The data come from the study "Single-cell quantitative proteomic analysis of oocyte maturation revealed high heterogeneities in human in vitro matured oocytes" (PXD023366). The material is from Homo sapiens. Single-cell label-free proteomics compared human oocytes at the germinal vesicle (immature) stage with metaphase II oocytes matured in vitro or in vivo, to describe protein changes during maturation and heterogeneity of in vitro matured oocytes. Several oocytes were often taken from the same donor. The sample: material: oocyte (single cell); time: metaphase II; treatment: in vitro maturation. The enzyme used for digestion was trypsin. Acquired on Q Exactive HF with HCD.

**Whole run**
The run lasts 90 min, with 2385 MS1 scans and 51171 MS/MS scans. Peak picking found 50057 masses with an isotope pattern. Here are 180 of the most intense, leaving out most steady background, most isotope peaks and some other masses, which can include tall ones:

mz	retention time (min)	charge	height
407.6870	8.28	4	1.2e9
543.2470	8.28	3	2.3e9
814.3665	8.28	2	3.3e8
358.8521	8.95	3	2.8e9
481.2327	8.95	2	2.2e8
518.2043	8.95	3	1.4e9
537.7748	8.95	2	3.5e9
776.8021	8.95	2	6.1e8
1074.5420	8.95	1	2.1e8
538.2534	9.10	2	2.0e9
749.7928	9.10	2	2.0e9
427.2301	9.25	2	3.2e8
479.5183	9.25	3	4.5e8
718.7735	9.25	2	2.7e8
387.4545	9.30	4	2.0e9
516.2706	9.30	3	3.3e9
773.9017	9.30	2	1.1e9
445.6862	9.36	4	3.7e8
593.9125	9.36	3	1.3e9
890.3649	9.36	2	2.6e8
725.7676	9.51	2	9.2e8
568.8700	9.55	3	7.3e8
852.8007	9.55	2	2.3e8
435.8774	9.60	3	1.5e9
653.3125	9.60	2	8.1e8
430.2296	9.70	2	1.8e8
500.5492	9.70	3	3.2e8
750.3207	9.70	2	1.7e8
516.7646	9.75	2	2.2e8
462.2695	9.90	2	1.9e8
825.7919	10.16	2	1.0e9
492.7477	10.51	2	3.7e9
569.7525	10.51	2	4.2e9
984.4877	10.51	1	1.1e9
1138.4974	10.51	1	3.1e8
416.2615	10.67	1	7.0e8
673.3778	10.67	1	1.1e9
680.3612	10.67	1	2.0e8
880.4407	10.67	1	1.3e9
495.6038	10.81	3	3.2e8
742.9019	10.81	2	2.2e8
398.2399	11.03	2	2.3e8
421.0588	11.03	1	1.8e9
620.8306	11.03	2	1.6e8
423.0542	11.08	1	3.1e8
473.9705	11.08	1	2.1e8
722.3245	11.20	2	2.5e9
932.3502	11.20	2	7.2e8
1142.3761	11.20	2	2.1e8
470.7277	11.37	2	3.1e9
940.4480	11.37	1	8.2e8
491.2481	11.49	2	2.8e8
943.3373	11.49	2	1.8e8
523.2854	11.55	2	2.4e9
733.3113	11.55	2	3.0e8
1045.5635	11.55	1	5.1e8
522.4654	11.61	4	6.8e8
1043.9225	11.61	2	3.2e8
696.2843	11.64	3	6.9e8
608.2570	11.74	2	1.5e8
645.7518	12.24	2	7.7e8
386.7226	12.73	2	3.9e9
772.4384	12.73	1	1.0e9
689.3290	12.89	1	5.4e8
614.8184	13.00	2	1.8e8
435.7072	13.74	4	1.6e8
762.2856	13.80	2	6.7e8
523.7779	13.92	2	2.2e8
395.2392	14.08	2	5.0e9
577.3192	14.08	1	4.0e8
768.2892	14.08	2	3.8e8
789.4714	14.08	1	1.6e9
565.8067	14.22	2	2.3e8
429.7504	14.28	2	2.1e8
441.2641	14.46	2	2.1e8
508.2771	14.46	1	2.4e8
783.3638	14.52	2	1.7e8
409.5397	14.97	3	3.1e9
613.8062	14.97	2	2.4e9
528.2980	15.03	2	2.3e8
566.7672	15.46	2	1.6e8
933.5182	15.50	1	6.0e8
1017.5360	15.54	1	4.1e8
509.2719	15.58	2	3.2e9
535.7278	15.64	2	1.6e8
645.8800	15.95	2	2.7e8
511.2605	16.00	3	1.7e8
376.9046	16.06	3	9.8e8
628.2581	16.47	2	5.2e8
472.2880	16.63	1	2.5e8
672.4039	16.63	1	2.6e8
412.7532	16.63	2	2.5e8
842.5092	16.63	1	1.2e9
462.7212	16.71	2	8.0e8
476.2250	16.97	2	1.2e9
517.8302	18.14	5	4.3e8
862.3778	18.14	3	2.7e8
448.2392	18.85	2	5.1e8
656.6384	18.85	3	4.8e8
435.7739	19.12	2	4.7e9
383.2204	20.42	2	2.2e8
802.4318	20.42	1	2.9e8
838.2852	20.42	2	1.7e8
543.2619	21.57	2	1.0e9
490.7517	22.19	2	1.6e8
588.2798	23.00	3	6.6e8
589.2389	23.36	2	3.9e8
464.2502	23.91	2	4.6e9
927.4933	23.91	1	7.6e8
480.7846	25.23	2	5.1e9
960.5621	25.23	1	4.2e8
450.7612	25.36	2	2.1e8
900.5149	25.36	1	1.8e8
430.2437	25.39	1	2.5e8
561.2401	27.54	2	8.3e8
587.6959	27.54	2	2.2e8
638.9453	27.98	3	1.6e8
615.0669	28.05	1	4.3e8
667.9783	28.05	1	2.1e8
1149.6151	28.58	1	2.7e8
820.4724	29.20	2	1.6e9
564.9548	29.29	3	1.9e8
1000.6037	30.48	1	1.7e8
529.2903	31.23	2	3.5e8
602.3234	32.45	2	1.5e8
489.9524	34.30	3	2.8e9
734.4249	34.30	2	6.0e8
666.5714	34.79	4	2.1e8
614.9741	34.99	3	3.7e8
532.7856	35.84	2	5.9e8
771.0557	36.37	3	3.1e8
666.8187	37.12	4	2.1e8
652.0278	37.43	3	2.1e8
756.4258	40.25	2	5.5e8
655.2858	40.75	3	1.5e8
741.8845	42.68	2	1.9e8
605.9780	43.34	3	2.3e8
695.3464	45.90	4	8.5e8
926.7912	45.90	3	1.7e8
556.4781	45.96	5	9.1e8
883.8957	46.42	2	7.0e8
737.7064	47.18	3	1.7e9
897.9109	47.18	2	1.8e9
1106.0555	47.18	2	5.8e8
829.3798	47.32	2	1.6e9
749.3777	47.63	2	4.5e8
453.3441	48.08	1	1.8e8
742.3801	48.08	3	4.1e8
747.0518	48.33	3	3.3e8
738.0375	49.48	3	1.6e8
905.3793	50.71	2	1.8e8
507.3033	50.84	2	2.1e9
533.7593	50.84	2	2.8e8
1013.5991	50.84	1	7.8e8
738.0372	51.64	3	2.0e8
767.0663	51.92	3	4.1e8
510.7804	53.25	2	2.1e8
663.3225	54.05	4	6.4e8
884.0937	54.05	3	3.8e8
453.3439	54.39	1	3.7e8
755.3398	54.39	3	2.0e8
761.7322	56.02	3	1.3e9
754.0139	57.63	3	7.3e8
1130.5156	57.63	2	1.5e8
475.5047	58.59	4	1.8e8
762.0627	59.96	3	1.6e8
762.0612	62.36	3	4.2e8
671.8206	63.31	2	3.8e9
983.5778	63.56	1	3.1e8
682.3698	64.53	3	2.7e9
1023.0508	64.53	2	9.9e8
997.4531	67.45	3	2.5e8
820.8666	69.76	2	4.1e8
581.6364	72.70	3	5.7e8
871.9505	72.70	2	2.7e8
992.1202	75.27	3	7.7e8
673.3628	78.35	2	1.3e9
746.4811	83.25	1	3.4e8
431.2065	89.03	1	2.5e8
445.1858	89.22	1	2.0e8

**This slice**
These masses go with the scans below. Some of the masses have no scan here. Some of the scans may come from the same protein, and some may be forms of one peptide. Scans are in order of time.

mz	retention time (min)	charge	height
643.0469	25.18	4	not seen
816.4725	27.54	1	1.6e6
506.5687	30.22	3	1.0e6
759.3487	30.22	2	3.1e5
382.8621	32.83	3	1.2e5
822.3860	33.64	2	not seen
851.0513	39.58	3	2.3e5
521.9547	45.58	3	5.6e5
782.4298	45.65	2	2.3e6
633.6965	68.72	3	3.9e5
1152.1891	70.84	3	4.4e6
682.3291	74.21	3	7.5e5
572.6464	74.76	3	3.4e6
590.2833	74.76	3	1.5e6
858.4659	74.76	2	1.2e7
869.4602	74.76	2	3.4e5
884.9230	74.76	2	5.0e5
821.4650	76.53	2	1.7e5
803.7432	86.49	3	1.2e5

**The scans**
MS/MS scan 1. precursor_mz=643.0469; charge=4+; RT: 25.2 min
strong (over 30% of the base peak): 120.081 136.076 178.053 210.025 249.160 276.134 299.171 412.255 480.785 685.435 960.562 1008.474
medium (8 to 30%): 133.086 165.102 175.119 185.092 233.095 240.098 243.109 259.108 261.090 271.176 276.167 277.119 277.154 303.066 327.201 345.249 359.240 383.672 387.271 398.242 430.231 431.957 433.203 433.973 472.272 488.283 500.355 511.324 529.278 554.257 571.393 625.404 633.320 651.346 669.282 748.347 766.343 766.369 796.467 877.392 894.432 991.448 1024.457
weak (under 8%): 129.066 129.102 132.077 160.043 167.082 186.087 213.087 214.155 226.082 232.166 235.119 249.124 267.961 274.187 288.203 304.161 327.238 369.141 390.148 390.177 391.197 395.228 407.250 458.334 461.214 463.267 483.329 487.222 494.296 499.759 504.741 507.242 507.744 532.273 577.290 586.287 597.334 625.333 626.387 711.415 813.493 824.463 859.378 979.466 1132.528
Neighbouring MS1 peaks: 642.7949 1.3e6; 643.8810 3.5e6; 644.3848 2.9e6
Labelled peaks: 175.119: y1; 276.167: y2; 391.197: y3; 554.257: y4; 669.282: y5; 766.343: y6; 383.672: y6(2+); 240.098: b2-NH3; 369.141: b3-NH3; 120.081: imm F; 136.076: imm Y
Ranking:
  QQEVLENHFKEEQYPDYDTR as its M+1 isotope [fair]
  QQEVLEN[Deamidated]HFKEEQYPDYDTR [speculative]

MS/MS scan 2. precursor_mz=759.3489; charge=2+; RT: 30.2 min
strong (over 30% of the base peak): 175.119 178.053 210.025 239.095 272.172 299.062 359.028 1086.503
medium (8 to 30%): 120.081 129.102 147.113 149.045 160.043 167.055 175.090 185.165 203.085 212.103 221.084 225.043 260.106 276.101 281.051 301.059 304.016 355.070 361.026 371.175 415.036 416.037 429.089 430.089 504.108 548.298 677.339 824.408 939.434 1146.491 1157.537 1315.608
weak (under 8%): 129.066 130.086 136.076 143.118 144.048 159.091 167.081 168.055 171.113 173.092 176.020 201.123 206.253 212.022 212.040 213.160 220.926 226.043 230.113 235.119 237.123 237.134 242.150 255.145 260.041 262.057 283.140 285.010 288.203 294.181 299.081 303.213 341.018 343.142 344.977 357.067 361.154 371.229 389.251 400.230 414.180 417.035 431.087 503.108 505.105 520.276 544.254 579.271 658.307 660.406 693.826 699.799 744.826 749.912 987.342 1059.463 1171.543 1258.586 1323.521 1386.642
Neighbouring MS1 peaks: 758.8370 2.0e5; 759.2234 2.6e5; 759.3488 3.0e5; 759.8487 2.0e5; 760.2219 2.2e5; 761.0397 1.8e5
Labelled peaks: 175.119: y1; 303.213: y2; 548.298: y4; 677.339: y5; 824.408: y6; 939.434: y7; 1086.503: y8; 1157.537: y9; 1258.586: y10; 1315.608: y11; 658.307: y11(2+); 1386.642: y12; 693.826: y12(2+); 203.085: b2; 260.106: b3; 361.154: b4; 343.142: b4-H2O; 414.180: b5-H2O; 175.090: a2; 212.103: internal AGT-H2O; 230.113: internal AGT; 120.081: imm F
Ranking:
  MAGTAFDFENMKR [firm]

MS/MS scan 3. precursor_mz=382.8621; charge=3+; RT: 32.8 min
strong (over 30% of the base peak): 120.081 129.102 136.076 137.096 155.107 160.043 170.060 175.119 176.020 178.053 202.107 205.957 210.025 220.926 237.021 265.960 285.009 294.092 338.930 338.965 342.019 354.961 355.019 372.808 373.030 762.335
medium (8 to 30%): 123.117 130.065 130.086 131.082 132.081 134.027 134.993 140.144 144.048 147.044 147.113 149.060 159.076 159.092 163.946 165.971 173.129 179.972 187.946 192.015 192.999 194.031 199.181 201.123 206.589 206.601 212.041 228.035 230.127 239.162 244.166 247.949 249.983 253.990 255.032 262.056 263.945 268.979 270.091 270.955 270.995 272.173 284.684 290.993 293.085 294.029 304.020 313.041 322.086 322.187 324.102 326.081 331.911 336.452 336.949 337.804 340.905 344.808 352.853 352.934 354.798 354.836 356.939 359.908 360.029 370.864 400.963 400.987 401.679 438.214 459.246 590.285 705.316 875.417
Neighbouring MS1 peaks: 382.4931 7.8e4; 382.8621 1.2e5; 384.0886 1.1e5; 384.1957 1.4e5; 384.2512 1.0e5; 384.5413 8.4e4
Labelled peaks: 175.119: y1; 322.187: y2; 459.246: y3; 230.127: y3(2+); 590.285: y4; 705.316: y5; 762.335: y6; 875.417: y7; 438.214: y7(2+); 159.076: b2; 131.082: a2; 244.166: a3; 120.081: imm F
Ranking:
  ASLLGDMHFR [firm]

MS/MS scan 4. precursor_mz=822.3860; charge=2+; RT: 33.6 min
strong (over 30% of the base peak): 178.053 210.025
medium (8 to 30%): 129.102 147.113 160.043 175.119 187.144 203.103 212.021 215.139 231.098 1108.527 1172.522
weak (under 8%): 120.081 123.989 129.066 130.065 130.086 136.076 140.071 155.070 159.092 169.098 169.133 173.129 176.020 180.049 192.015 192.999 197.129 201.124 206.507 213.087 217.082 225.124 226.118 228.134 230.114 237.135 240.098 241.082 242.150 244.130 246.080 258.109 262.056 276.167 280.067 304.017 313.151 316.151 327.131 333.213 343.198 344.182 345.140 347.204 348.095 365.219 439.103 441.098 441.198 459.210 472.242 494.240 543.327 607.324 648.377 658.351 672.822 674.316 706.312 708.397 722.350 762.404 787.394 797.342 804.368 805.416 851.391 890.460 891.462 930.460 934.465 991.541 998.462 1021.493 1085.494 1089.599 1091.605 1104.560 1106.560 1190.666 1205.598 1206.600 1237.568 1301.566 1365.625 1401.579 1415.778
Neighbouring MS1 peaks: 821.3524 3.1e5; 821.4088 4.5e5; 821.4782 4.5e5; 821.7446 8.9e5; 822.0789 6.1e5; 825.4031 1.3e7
Labelled peaks: 175.119: y1; 276.167: y2; 347.204: y3; 494.240: y4; 607.324: y5; 722.350: y6; 851.391: y7; 998.462: y8; 1085.494: y9; 1172.522: y10; 1301.566: y11; 215.139: b2; 343.198: b3; 472.242: b4; 543.327: y5-CH4SO; 658.351: y6-CH4SO; 787.394: y7-CH4SO; 934.465: y8-CH4SO; 1021.493: y9-CH4SO; 1108.527: y10-CH4SO; 1237.568: y11-CH4SO; 1365.625: y12-CH4SO; 706.312: y12-H2O(2+); 197.129: b2-H2O; 187.144: a2; 120.081: imm F
Ranking:
  TLQESSFEDIM[Oxidation]ATR [firm]
Further peaks fit a co-eluting peptide: TEIDKPSQMQVTDVQDNSISVK [z=3] - 147.113: y1; 231.098: b2; 333.213: y3; 344.182: b3; 459.210: b4; 762.404: y7; 890.460: y8; 1104.560: y10; 1205.598: y11

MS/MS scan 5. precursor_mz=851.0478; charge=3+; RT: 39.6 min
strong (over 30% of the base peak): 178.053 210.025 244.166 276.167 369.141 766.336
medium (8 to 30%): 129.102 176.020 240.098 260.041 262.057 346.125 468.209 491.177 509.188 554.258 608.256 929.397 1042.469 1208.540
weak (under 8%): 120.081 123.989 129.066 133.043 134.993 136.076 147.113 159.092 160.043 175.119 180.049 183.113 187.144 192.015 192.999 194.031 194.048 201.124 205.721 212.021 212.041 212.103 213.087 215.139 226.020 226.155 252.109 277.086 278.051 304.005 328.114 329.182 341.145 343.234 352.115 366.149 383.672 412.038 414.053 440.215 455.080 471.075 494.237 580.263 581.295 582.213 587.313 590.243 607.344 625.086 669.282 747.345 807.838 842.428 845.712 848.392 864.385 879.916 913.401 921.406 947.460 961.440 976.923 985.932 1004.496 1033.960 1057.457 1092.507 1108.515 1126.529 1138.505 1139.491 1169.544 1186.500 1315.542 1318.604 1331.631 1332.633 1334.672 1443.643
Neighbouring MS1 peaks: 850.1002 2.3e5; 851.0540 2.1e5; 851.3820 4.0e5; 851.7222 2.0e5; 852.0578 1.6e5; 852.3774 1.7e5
Labelled peaks: 175.119: y1; 276.167: y2; 554.258: y4; 669.282: y5; 766.336: y6; 383.672: y6(2+); 929.397: y7; 1057.457: y8; 1186.500: y9; 1315.542: y10; 1443.643: y11; 864.385: y13(2+); 921.406: y14(2+); 985.932: y15(2+); 1042.469: y16(2+); 240.098: b2; 369.141: b3; 468.209: b4; 581.295: b5; 961.440: b8; 1108.515: b9; 1138.505: b18(2+); 976.923: y15-H2O(2+); 1033.960: y16-NH3(2+); 352.115: b3-NH3; 212.103: a2; 341.145: a3; 440.215: a4; 491.177: internal PDYD; 494.237: internal LENH; 120.081: imm F; 136.076: imm Y
Ranking:
  [Gln->pyro-Glu]-QQEVLENHFKEEQYPDYDTR [firm]

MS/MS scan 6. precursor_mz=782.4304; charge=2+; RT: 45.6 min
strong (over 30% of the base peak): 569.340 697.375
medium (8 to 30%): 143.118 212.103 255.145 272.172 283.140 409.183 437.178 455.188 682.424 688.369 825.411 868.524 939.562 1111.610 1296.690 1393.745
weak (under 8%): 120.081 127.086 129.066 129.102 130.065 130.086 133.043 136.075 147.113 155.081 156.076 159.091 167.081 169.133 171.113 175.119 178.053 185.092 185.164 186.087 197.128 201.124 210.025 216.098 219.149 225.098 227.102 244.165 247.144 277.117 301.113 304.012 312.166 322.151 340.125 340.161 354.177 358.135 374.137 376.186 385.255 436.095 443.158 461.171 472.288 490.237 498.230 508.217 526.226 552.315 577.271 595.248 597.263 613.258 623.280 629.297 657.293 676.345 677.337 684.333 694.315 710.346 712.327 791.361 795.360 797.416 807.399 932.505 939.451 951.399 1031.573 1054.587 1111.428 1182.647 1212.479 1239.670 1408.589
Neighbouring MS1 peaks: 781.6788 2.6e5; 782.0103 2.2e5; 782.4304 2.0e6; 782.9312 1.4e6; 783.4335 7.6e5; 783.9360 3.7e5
Labelled peaks: 175.119: y1; 272.172: y2; 385.255: y3; 472.288: y4; 569.340: y5; 682.424: y6; 868.524: y8; 939.562: y9; 1054.587: y10; 1111.610: y11; 1182.647: y12; 1239.670: y13; 1296.690: y14; 1393.745: y15; 697.375: y15(2+); 171.113: b2; 255.145: y2-NH3; 552.315: y5-NH3; 688.369: y15-H2O(2+); 143.118: a2; 127.086: internal PG-CO; 129.066: internal GA; 155.081: internal PG; 167.081: internal PS-H2O; 169.133: internal VP-CO; 185.092: internal PS; 186.087: internal GGA; 197.128: internal VP; 201.124: internal SL; 212.103: internal PGG; 283.140: internal PGGA; 301.113: internal GAGD; 340.161: internal PGGAG; 455.188: internal PGGAGD
Ranking:
  AVPGGAGDASVLPSLPR [firm]
Further peaks fit a co-eluting peptide: VFEVPEM[Oxidation]SPVTC[Carbamidomethyl]C[Carbamidomethyl]DVSSNNR [z=3] - 247.144: b2; 376.186: b3; 490.237: y4; 577.271: y5; 791.361: y7; 951.399: y8; 1111.428: y9; 1212.479: y10; 1408.589: y12

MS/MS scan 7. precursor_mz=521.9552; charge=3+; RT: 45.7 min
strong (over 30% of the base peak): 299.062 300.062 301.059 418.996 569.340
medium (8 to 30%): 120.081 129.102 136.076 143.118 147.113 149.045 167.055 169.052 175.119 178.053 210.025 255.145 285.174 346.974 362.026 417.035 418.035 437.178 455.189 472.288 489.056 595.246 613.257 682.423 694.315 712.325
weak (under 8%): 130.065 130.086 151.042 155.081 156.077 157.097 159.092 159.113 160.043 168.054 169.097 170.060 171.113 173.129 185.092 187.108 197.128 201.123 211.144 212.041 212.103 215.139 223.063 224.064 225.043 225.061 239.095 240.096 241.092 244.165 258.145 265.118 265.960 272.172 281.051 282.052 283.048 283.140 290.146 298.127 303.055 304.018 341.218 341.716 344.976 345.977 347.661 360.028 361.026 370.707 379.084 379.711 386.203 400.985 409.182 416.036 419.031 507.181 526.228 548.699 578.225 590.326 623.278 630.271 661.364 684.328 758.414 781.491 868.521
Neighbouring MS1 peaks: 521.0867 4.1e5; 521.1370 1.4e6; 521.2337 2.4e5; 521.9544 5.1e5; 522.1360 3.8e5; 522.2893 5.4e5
The same neutral mass as scan 6, at another charge and at about the same time. Recurring here: that scan's b2, y1, y2, y4, y5, y6 and y8.
Labelled peaks: 175.119: y1; 272.172: y2; 472.288: y4; 569.340: y5; 285.174: y5(2+); 682.423: y6; 341.716: y6(2+); 781.491: y7; 868.521: y8; 171.113: b2; 255.145: y2-NH3; 143.118: a2; 212.103: internal PGG; 258.145: internal ASV; 283.140: internal PGGA; 455.189: internal PGGAGD
Ranking:
  AVPGGAGDASVLPSLPR [firm]

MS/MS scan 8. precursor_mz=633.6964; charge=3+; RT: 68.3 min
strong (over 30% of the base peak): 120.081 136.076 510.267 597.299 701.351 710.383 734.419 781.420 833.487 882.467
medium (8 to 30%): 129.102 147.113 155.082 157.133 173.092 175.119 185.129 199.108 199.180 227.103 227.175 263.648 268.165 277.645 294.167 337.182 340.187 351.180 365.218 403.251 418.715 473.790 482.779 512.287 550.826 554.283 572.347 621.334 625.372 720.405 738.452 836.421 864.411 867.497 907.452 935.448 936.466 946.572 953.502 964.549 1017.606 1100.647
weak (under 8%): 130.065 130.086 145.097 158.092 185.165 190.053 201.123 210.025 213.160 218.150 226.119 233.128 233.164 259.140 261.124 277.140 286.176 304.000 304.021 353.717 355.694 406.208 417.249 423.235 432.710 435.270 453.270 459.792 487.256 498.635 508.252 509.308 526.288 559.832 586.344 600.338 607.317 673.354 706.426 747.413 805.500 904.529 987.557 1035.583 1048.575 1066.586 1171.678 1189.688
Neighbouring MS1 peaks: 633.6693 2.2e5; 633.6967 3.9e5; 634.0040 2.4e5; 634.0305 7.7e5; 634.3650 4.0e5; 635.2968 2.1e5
Labelled peaks: 175.119: y1; 423.235: y3; 510.267: y4; 597.299: y5; 710.383: y6; 355.694: y6(2+); 781.420: y7; 882.467: y8; 953.502: y9; 1066.586: y10; 227.175: b2; 435.270: b4; 621.334: b6; 734.419: b7; 833.487: b8; 417.249: b8(2+); 946.572: b9; 473.790: b9(2+); 1017.606: b10; 509.308: b10(2+); 559.832: b11(2+); 1189.688: b12; 158.092: y1-NH3; 259.140: y2-NH3; 406.208: y3-NH3; 1048.575: y10-H2O; 1100.647: b11-H2O; 550.826: b11-H2O(2+); 1171.678: b12-H2O; 586.344: b12-H2O(2+); 199.180: a2; 706.426: a7; 145.097: internal AT-CO; 155.082: internal AT-H2O; 157.133: internal LA-CO; 173.092: internal AT; 185.129: internal LA; 185.165: internal LV-CO; 201.123: internal IS; 213.160: internal LV; 268.165: internal LAT-H2O; 286.176: internal LAT; 120.081: imm F
Ranking:
  ILAHGELVLATAISSFTR [firm]

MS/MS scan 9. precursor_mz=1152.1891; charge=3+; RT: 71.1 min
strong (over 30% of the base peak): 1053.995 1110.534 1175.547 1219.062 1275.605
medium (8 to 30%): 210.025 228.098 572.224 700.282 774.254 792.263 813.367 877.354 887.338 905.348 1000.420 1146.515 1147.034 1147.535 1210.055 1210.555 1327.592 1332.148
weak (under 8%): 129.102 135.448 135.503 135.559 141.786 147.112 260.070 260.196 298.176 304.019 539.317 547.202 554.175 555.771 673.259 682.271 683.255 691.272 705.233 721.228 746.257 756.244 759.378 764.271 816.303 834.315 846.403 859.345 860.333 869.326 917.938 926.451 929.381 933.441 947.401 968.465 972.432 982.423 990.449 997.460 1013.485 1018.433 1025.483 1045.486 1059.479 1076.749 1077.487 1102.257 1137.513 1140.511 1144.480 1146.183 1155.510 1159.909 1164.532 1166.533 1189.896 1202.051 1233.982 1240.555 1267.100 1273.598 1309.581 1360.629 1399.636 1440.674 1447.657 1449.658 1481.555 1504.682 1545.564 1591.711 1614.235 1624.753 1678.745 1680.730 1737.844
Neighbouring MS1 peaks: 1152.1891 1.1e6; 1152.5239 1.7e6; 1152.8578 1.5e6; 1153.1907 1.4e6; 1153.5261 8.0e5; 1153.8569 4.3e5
Labelled peaks: 147.112: y1; 1219.062: y20(2+); 1275.605: y21(2+); 1332.148: y22(2+); 129.102: y1-H2O; 1210.055: y20-H2O(2+); 1267.100: y21-NH3(2+); 1210.555: y20-H2O(2+) isotope
Ranking:
  WDDSGNDIIVLAKQMC[Carbamidomethyl]M[Oxidation]IMMEMTDFTRGK as its M+2 isotope [speculative]
  WDDSGNDIIVLAKQMC[Carbamidomethyl]MIMM[Oxidation]EMTDFTRGK as its M+2 isotope [speculative]
  WDDSGNDIIVLAKQM[Oxidation]C[Carbamidomethyl]MIMMEMTDFTRGK as its M+2 isotope [speculative]
  WDDSGNDIIVLAKQMC[Carbamidomethyl]MIM[Oxidation]MEMTDFTRGK as its M+2 isotope [speculative]

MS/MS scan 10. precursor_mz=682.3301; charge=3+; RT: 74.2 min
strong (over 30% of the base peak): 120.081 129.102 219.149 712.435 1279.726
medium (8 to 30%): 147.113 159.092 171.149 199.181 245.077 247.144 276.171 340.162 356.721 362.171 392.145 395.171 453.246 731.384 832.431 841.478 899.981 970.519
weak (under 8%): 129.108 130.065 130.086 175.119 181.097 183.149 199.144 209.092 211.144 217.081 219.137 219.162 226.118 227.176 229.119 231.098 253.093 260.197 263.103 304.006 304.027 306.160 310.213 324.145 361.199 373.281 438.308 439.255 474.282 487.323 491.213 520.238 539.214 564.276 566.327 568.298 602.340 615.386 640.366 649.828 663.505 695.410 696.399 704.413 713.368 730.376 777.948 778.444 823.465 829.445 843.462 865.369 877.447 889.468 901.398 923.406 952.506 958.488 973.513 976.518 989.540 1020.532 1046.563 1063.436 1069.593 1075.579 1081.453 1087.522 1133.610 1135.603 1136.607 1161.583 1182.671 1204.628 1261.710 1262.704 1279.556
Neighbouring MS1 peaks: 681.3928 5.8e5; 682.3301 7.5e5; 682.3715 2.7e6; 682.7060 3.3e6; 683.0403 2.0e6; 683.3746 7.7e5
Labelled peaks: 175.119: y1; 361.199: y2; 474.282: y3; 602.340: y4; 731.384: y5; 832.431: y6; 1046.563: y8; 1161.583: y9; 649.828: y10(2+); 713.368: y5-H2O; 209.092: b2-H2O; 395.171: b3-H2O; 865.369: b6-H2O; 1081.453: b8-H2O; 520.238: internal WFW; 120.081: imm F; 159.092: imm W
Ranking:
  EPWFWHDTLTEQLWR as its M+1 isotope [firm]

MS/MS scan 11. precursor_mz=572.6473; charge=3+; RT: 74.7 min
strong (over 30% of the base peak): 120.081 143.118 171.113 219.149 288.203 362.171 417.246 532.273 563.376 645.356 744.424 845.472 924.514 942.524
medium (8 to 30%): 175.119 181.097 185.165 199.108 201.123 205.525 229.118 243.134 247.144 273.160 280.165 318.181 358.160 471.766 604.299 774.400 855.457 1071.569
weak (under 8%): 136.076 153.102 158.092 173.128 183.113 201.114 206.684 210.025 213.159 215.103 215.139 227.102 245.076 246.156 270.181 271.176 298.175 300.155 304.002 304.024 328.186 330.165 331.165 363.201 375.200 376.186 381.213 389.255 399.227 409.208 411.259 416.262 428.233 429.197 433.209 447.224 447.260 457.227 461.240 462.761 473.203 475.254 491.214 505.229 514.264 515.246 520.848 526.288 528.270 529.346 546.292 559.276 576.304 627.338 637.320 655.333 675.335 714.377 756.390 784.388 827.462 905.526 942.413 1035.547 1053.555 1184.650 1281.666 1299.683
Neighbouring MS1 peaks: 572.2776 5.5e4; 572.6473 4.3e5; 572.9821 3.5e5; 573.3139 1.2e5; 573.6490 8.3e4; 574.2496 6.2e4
Labelled peaks: 175.119: y1; 288.203: y2; 744.424: y6; 845.472: y7; 942.524: y8; 471.766: y8(2+); 171.113: b2; 318.181: b3; 417.246: b4; 532.273: b5; 645.356: b6; 774.400: b7; 1071.569: b10; 1184.650: b11; 1299.683: b12; 158.092: y1-NH3; 271.176: y2-NH3; 515.246: y4-NH3; 827.462: y7-H2O; 924.514: y8-H2O; 462.761: y8-H2O(2+); 153.102: b2-H2O; 514.264: b5-H2O; 756.390: b7-H2O; 1053.555: b10-H2O; 1281.666: b12-H2O; 143.118: a2; 389.255: a4; 173.128: internal TV-CO; 181.097: internal PT-H2O; 183.113: internal TV-H2O; 185.165: internal VI-CO; 199.108: internal PT; 201.123: internal TV; 213.159: internal VI; 215.103: internal VD; 215.139: internal LE-CO; 219.149: internal VF-CO; 227.102: internal EP; 229.118: internal DL; 243.134: internal LE; 245.076: internal DE; 247.144: internal VF; 280.165: internal PTV-H2O; 298.175: internal PTV; 328.186: internal VDL; 358.160: internal DLE; 362.171: internal FVD; 411.259: internal PTVI; 457.227: internal VDLE; 461.240: internal VFVD; 475.254: internal FVDL; 526.288: internal PTVID; 655.333: internal PTVIDE; 120.081: imm F
Ranking:
  AVFVDLEPTVIDEIR [firm]

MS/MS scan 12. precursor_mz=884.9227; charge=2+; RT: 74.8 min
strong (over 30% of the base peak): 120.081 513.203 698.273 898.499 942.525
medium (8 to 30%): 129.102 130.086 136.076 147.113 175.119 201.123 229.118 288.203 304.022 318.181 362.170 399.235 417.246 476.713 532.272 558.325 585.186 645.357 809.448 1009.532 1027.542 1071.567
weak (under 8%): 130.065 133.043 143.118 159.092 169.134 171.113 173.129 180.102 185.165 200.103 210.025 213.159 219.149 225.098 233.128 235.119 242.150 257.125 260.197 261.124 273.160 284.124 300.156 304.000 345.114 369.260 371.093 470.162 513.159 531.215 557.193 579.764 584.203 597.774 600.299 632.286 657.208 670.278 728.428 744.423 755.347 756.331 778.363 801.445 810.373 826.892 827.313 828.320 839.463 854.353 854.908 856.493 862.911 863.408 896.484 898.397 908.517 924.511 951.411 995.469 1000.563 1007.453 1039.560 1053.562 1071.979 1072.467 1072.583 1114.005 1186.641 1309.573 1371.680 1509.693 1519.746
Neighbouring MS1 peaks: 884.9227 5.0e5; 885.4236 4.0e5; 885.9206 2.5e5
Compared with scan 11, the neutral mass is about 52.91 Da heavier. Shared peaks include scan 11's b2, b3, b4, y1, y2, y6 and y8. Moved by the same mass: scan 11's b5 to 585.186, b6 to 698.273, b7 to 827.313.
Labelled peaks: 175.119: y1; 288.203: y2; 532.272: y4; 645.357: y5; 744.423: y6; 942.525: y8; 1071.567: y9; 171.113: b2; 318.181: b3; 417.246: b4; 585.186: b5; 698.273: b6; 827.313: b7; 924.511: y8-H2O; 1053.562: y9-H2O; 399.235: b4-H2O; 143.118: a2; 557.193: a5; 670.278: a6; 120.081: imm F
Ranking:
  AVFVDLEPTVIDEIR and an iron(III) ion in place of three protons (+52.911 Da), position not fixed by the fragments [good]

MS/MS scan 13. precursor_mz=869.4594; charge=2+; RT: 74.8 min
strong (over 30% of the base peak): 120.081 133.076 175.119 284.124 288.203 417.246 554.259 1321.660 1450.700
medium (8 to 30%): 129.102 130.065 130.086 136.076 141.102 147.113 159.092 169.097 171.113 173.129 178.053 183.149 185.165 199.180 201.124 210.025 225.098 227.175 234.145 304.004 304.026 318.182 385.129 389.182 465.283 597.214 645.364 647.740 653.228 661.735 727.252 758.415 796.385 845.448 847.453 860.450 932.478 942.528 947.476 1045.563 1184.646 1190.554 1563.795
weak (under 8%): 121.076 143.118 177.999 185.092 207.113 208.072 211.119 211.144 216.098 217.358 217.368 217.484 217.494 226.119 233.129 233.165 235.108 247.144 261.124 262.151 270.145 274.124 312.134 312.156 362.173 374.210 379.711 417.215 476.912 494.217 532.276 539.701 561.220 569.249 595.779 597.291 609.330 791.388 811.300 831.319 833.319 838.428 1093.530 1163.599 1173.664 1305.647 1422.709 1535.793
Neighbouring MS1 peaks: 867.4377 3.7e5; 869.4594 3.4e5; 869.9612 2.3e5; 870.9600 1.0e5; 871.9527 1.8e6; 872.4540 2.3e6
Labelled peaks: nothing assigned
Ranking: unidentified

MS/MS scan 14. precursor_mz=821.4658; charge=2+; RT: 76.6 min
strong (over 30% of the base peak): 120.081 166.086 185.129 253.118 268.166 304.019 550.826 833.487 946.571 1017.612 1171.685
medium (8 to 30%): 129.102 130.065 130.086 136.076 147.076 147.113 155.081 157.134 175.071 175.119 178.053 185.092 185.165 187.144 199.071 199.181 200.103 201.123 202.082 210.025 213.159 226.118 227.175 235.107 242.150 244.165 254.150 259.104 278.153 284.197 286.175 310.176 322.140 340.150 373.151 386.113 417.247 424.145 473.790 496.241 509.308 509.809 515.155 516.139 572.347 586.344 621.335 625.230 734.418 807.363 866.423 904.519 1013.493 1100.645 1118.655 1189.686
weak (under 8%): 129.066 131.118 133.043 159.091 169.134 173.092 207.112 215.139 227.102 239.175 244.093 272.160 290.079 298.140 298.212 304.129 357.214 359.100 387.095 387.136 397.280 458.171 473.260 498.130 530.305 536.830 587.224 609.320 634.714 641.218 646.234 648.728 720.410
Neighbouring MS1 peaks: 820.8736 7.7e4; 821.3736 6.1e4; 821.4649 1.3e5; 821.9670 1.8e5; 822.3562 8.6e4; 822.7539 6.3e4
Relative to scan 8, this peptide measures about 257.15 Da lighter. Recurring here: that scan's b7, b8, b8(2+), b9, b9(2+), b10, b10(2+) and b12. Moved by the same mass: scan 8's y3 to 166.086 (y1 here), y4 to 253.118 (y2 here), y5 to 340.150 (y3 here).
Labelled peaks: 166.086: y1; 253.118: y2; 340.150: y3; 227.175: b2; 298.212: b3; 621.335: b6; 734.418: b7; 833.487: b8; 417.247: b8(2+); 946.571: b9; 473.790: b9(2+); 1017.612: b10; 509.308: b10(2+); 1118.655: b11; 1189.686: b12; 235.107: y2-H2O; 322.140: y3-H2O; 1100.645: b11-H2O; 550.826: b11-H2O(2+); 1171.685: b12-H2O; 586.344: b12-H2O(2+); 199.181: a2; 147.076: internal SS-CO; 155.081: internal AT-H2O; 157.134: internal LA-CO; 173.092: internal AT; 175.071: internal SS; 185.129: internal LA; 185.165: internal LV-CO; 201.123: internal IS; 213.159: internal LV; 254.150: internal AIS-H2O; 268.166: internal LAT-H2O; 272.160: internal AIS; 284.197: internal VLA; 286.175: internal LAT; 357.214: internal LATA; 397.280: internal LVLA; 120.081: imm F
Ranking:
  ILAHGELVLATAISSF [firm]

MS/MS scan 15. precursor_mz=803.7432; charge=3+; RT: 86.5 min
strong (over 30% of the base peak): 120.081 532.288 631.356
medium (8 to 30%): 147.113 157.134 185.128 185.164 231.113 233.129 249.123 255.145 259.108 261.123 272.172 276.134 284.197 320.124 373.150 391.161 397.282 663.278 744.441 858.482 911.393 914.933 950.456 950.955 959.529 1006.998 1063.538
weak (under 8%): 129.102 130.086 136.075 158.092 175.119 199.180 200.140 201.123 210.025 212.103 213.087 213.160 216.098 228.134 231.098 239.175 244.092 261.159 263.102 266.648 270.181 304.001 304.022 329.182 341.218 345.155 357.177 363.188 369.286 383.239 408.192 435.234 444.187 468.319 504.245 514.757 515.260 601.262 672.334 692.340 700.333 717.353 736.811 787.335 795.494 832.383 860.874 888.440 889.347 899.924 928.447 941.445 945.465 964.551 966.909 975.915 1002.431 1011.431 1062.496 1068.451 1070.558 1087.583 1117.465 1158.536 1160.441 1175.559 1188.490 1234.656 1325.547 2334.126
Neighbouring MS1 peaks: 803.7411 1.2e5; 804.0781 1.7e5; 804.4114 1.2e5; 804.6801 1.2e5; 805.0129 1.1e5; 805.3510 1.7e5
Labelled peaks: 175.119: y1; 272.172: y2; 435.234: y3; 532.288: y4; 266.648: y4(2+); 631.356: y5; 744.441: y6; 858.482: y7; 959.529: y8; 1087.583: y9; 1234.656: y10; 263.102: b2; 320.124: b3; 391.161: b4; 504.245: b5; 717.353: b7; 832.383: b8; 945.465: b9; 1175.559: b11; 158.092: y1-NH3; 255.145: y2-NH3; 515.260: y4-NH3; 1070.558: y9-NH3; 373.150: b4-H2O; 601.262: b6-NH3; 700.333: b7-NH3; 928.447: b9-NH3; 1158.536: b11-NH3; 157.134: internal AL-CO; 185.128: internal AL; 185.164: internal LV-CO; 200.140: internal LN-CO; 213.087: internal TE-H2O; 213.160: internal LV; 216.098: internal TN; 228.134: internal LN; 231.098: internal TE; 233.129: internal PY-CO; 244.092: internal DGA; 261.123: internal PY; 276.134: internal FQ; 329.182: internal TNL; 357.177: internal DGAL; 120.081: imm F; 136.075: imm Y
Ranking:
  FDGALNVDLTEFQTNLVPYPR [firm]

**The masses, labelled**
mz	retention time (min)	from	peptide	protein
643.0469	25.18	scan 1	QQEVLENHFKEEQYPDYDTR as its M+1 isotope (uncertain)	TPRXL
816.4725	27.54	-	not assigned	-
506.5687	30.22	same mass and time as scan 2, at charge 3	MAGTAFDFENMKR	GDI1
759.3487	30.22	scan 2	MAGTAFDFENMKR	GDI1
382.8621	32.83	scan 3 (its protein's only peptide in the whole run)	ASLLGDMHFR	FXR2 (rests on one peptide)
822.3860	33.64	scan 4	TLQESSFEDIM[Oxidation]ATR	TLE6
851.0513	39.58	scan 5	[Gln->pyro-Glu]-QQEVLENHFKEEQYPDYDTR	TPRXL
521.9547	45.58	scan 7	AVPGGAGDASVLPSLPR	RMDN3
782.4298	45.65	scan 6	AVPGGAGDASVLPSLPR	RMDN3
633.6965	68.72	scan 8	ILAHGELVLATAISSFTR	TLE6
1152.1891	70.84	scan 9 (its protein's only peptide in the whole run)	WDDSGNDIIVLAKQMC[Carbamidomethyl]M[Oxidation]IMMEMTDFTRGK as its M+2 isotope (only a guess)	CTNNA1 (or a close relative), if the peptide is right (rests on one peptide)
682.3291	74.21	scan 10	EPWFWHDTLTEQLWR as its M+1 isotope	TLE6
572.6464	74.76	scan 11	AVFVDLEPTVIDEIR	TUBA4A
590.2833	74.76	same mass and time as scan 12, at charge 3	AVFVDLEPTVIDEIR, carrying an iron(III) ion in place of three protons (+52.911 Da) at an undetermined site	TUBA4A
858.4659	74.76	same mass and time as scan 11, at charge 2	AVFVDLEPTVIDEIR	TUBA4A
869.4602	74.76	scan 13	not assigned	-
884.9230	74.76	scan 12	AVFVDLEPTVIDEIR, carrying an iron(III) ion in place of three protons (+52.911 Da) at an undetermined site	TUBA4A
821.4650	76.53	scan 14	ILAHGELVLATAISSF	TLE6
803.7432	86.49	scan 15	FDGALNVDLTEFQTNLVPYPR	TUBA4A (or a close relative)

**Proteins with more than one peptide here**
- Scans 4, 8, 10 and 14: 4 peptides of Transducin-like enhancer protein 6 (TLE6, Q9H808). These scans cover residues 114-127, 151-165 and 282-299 of its 572 residues.
- Scans 11, 12 and 15: 2 peptides of Tubulin alpha-4A chain (TUBA4A, P68366). These scans cover residues 65-79 and 244-264 of its 448 residues. 1 of the peptides could also come from a close relative.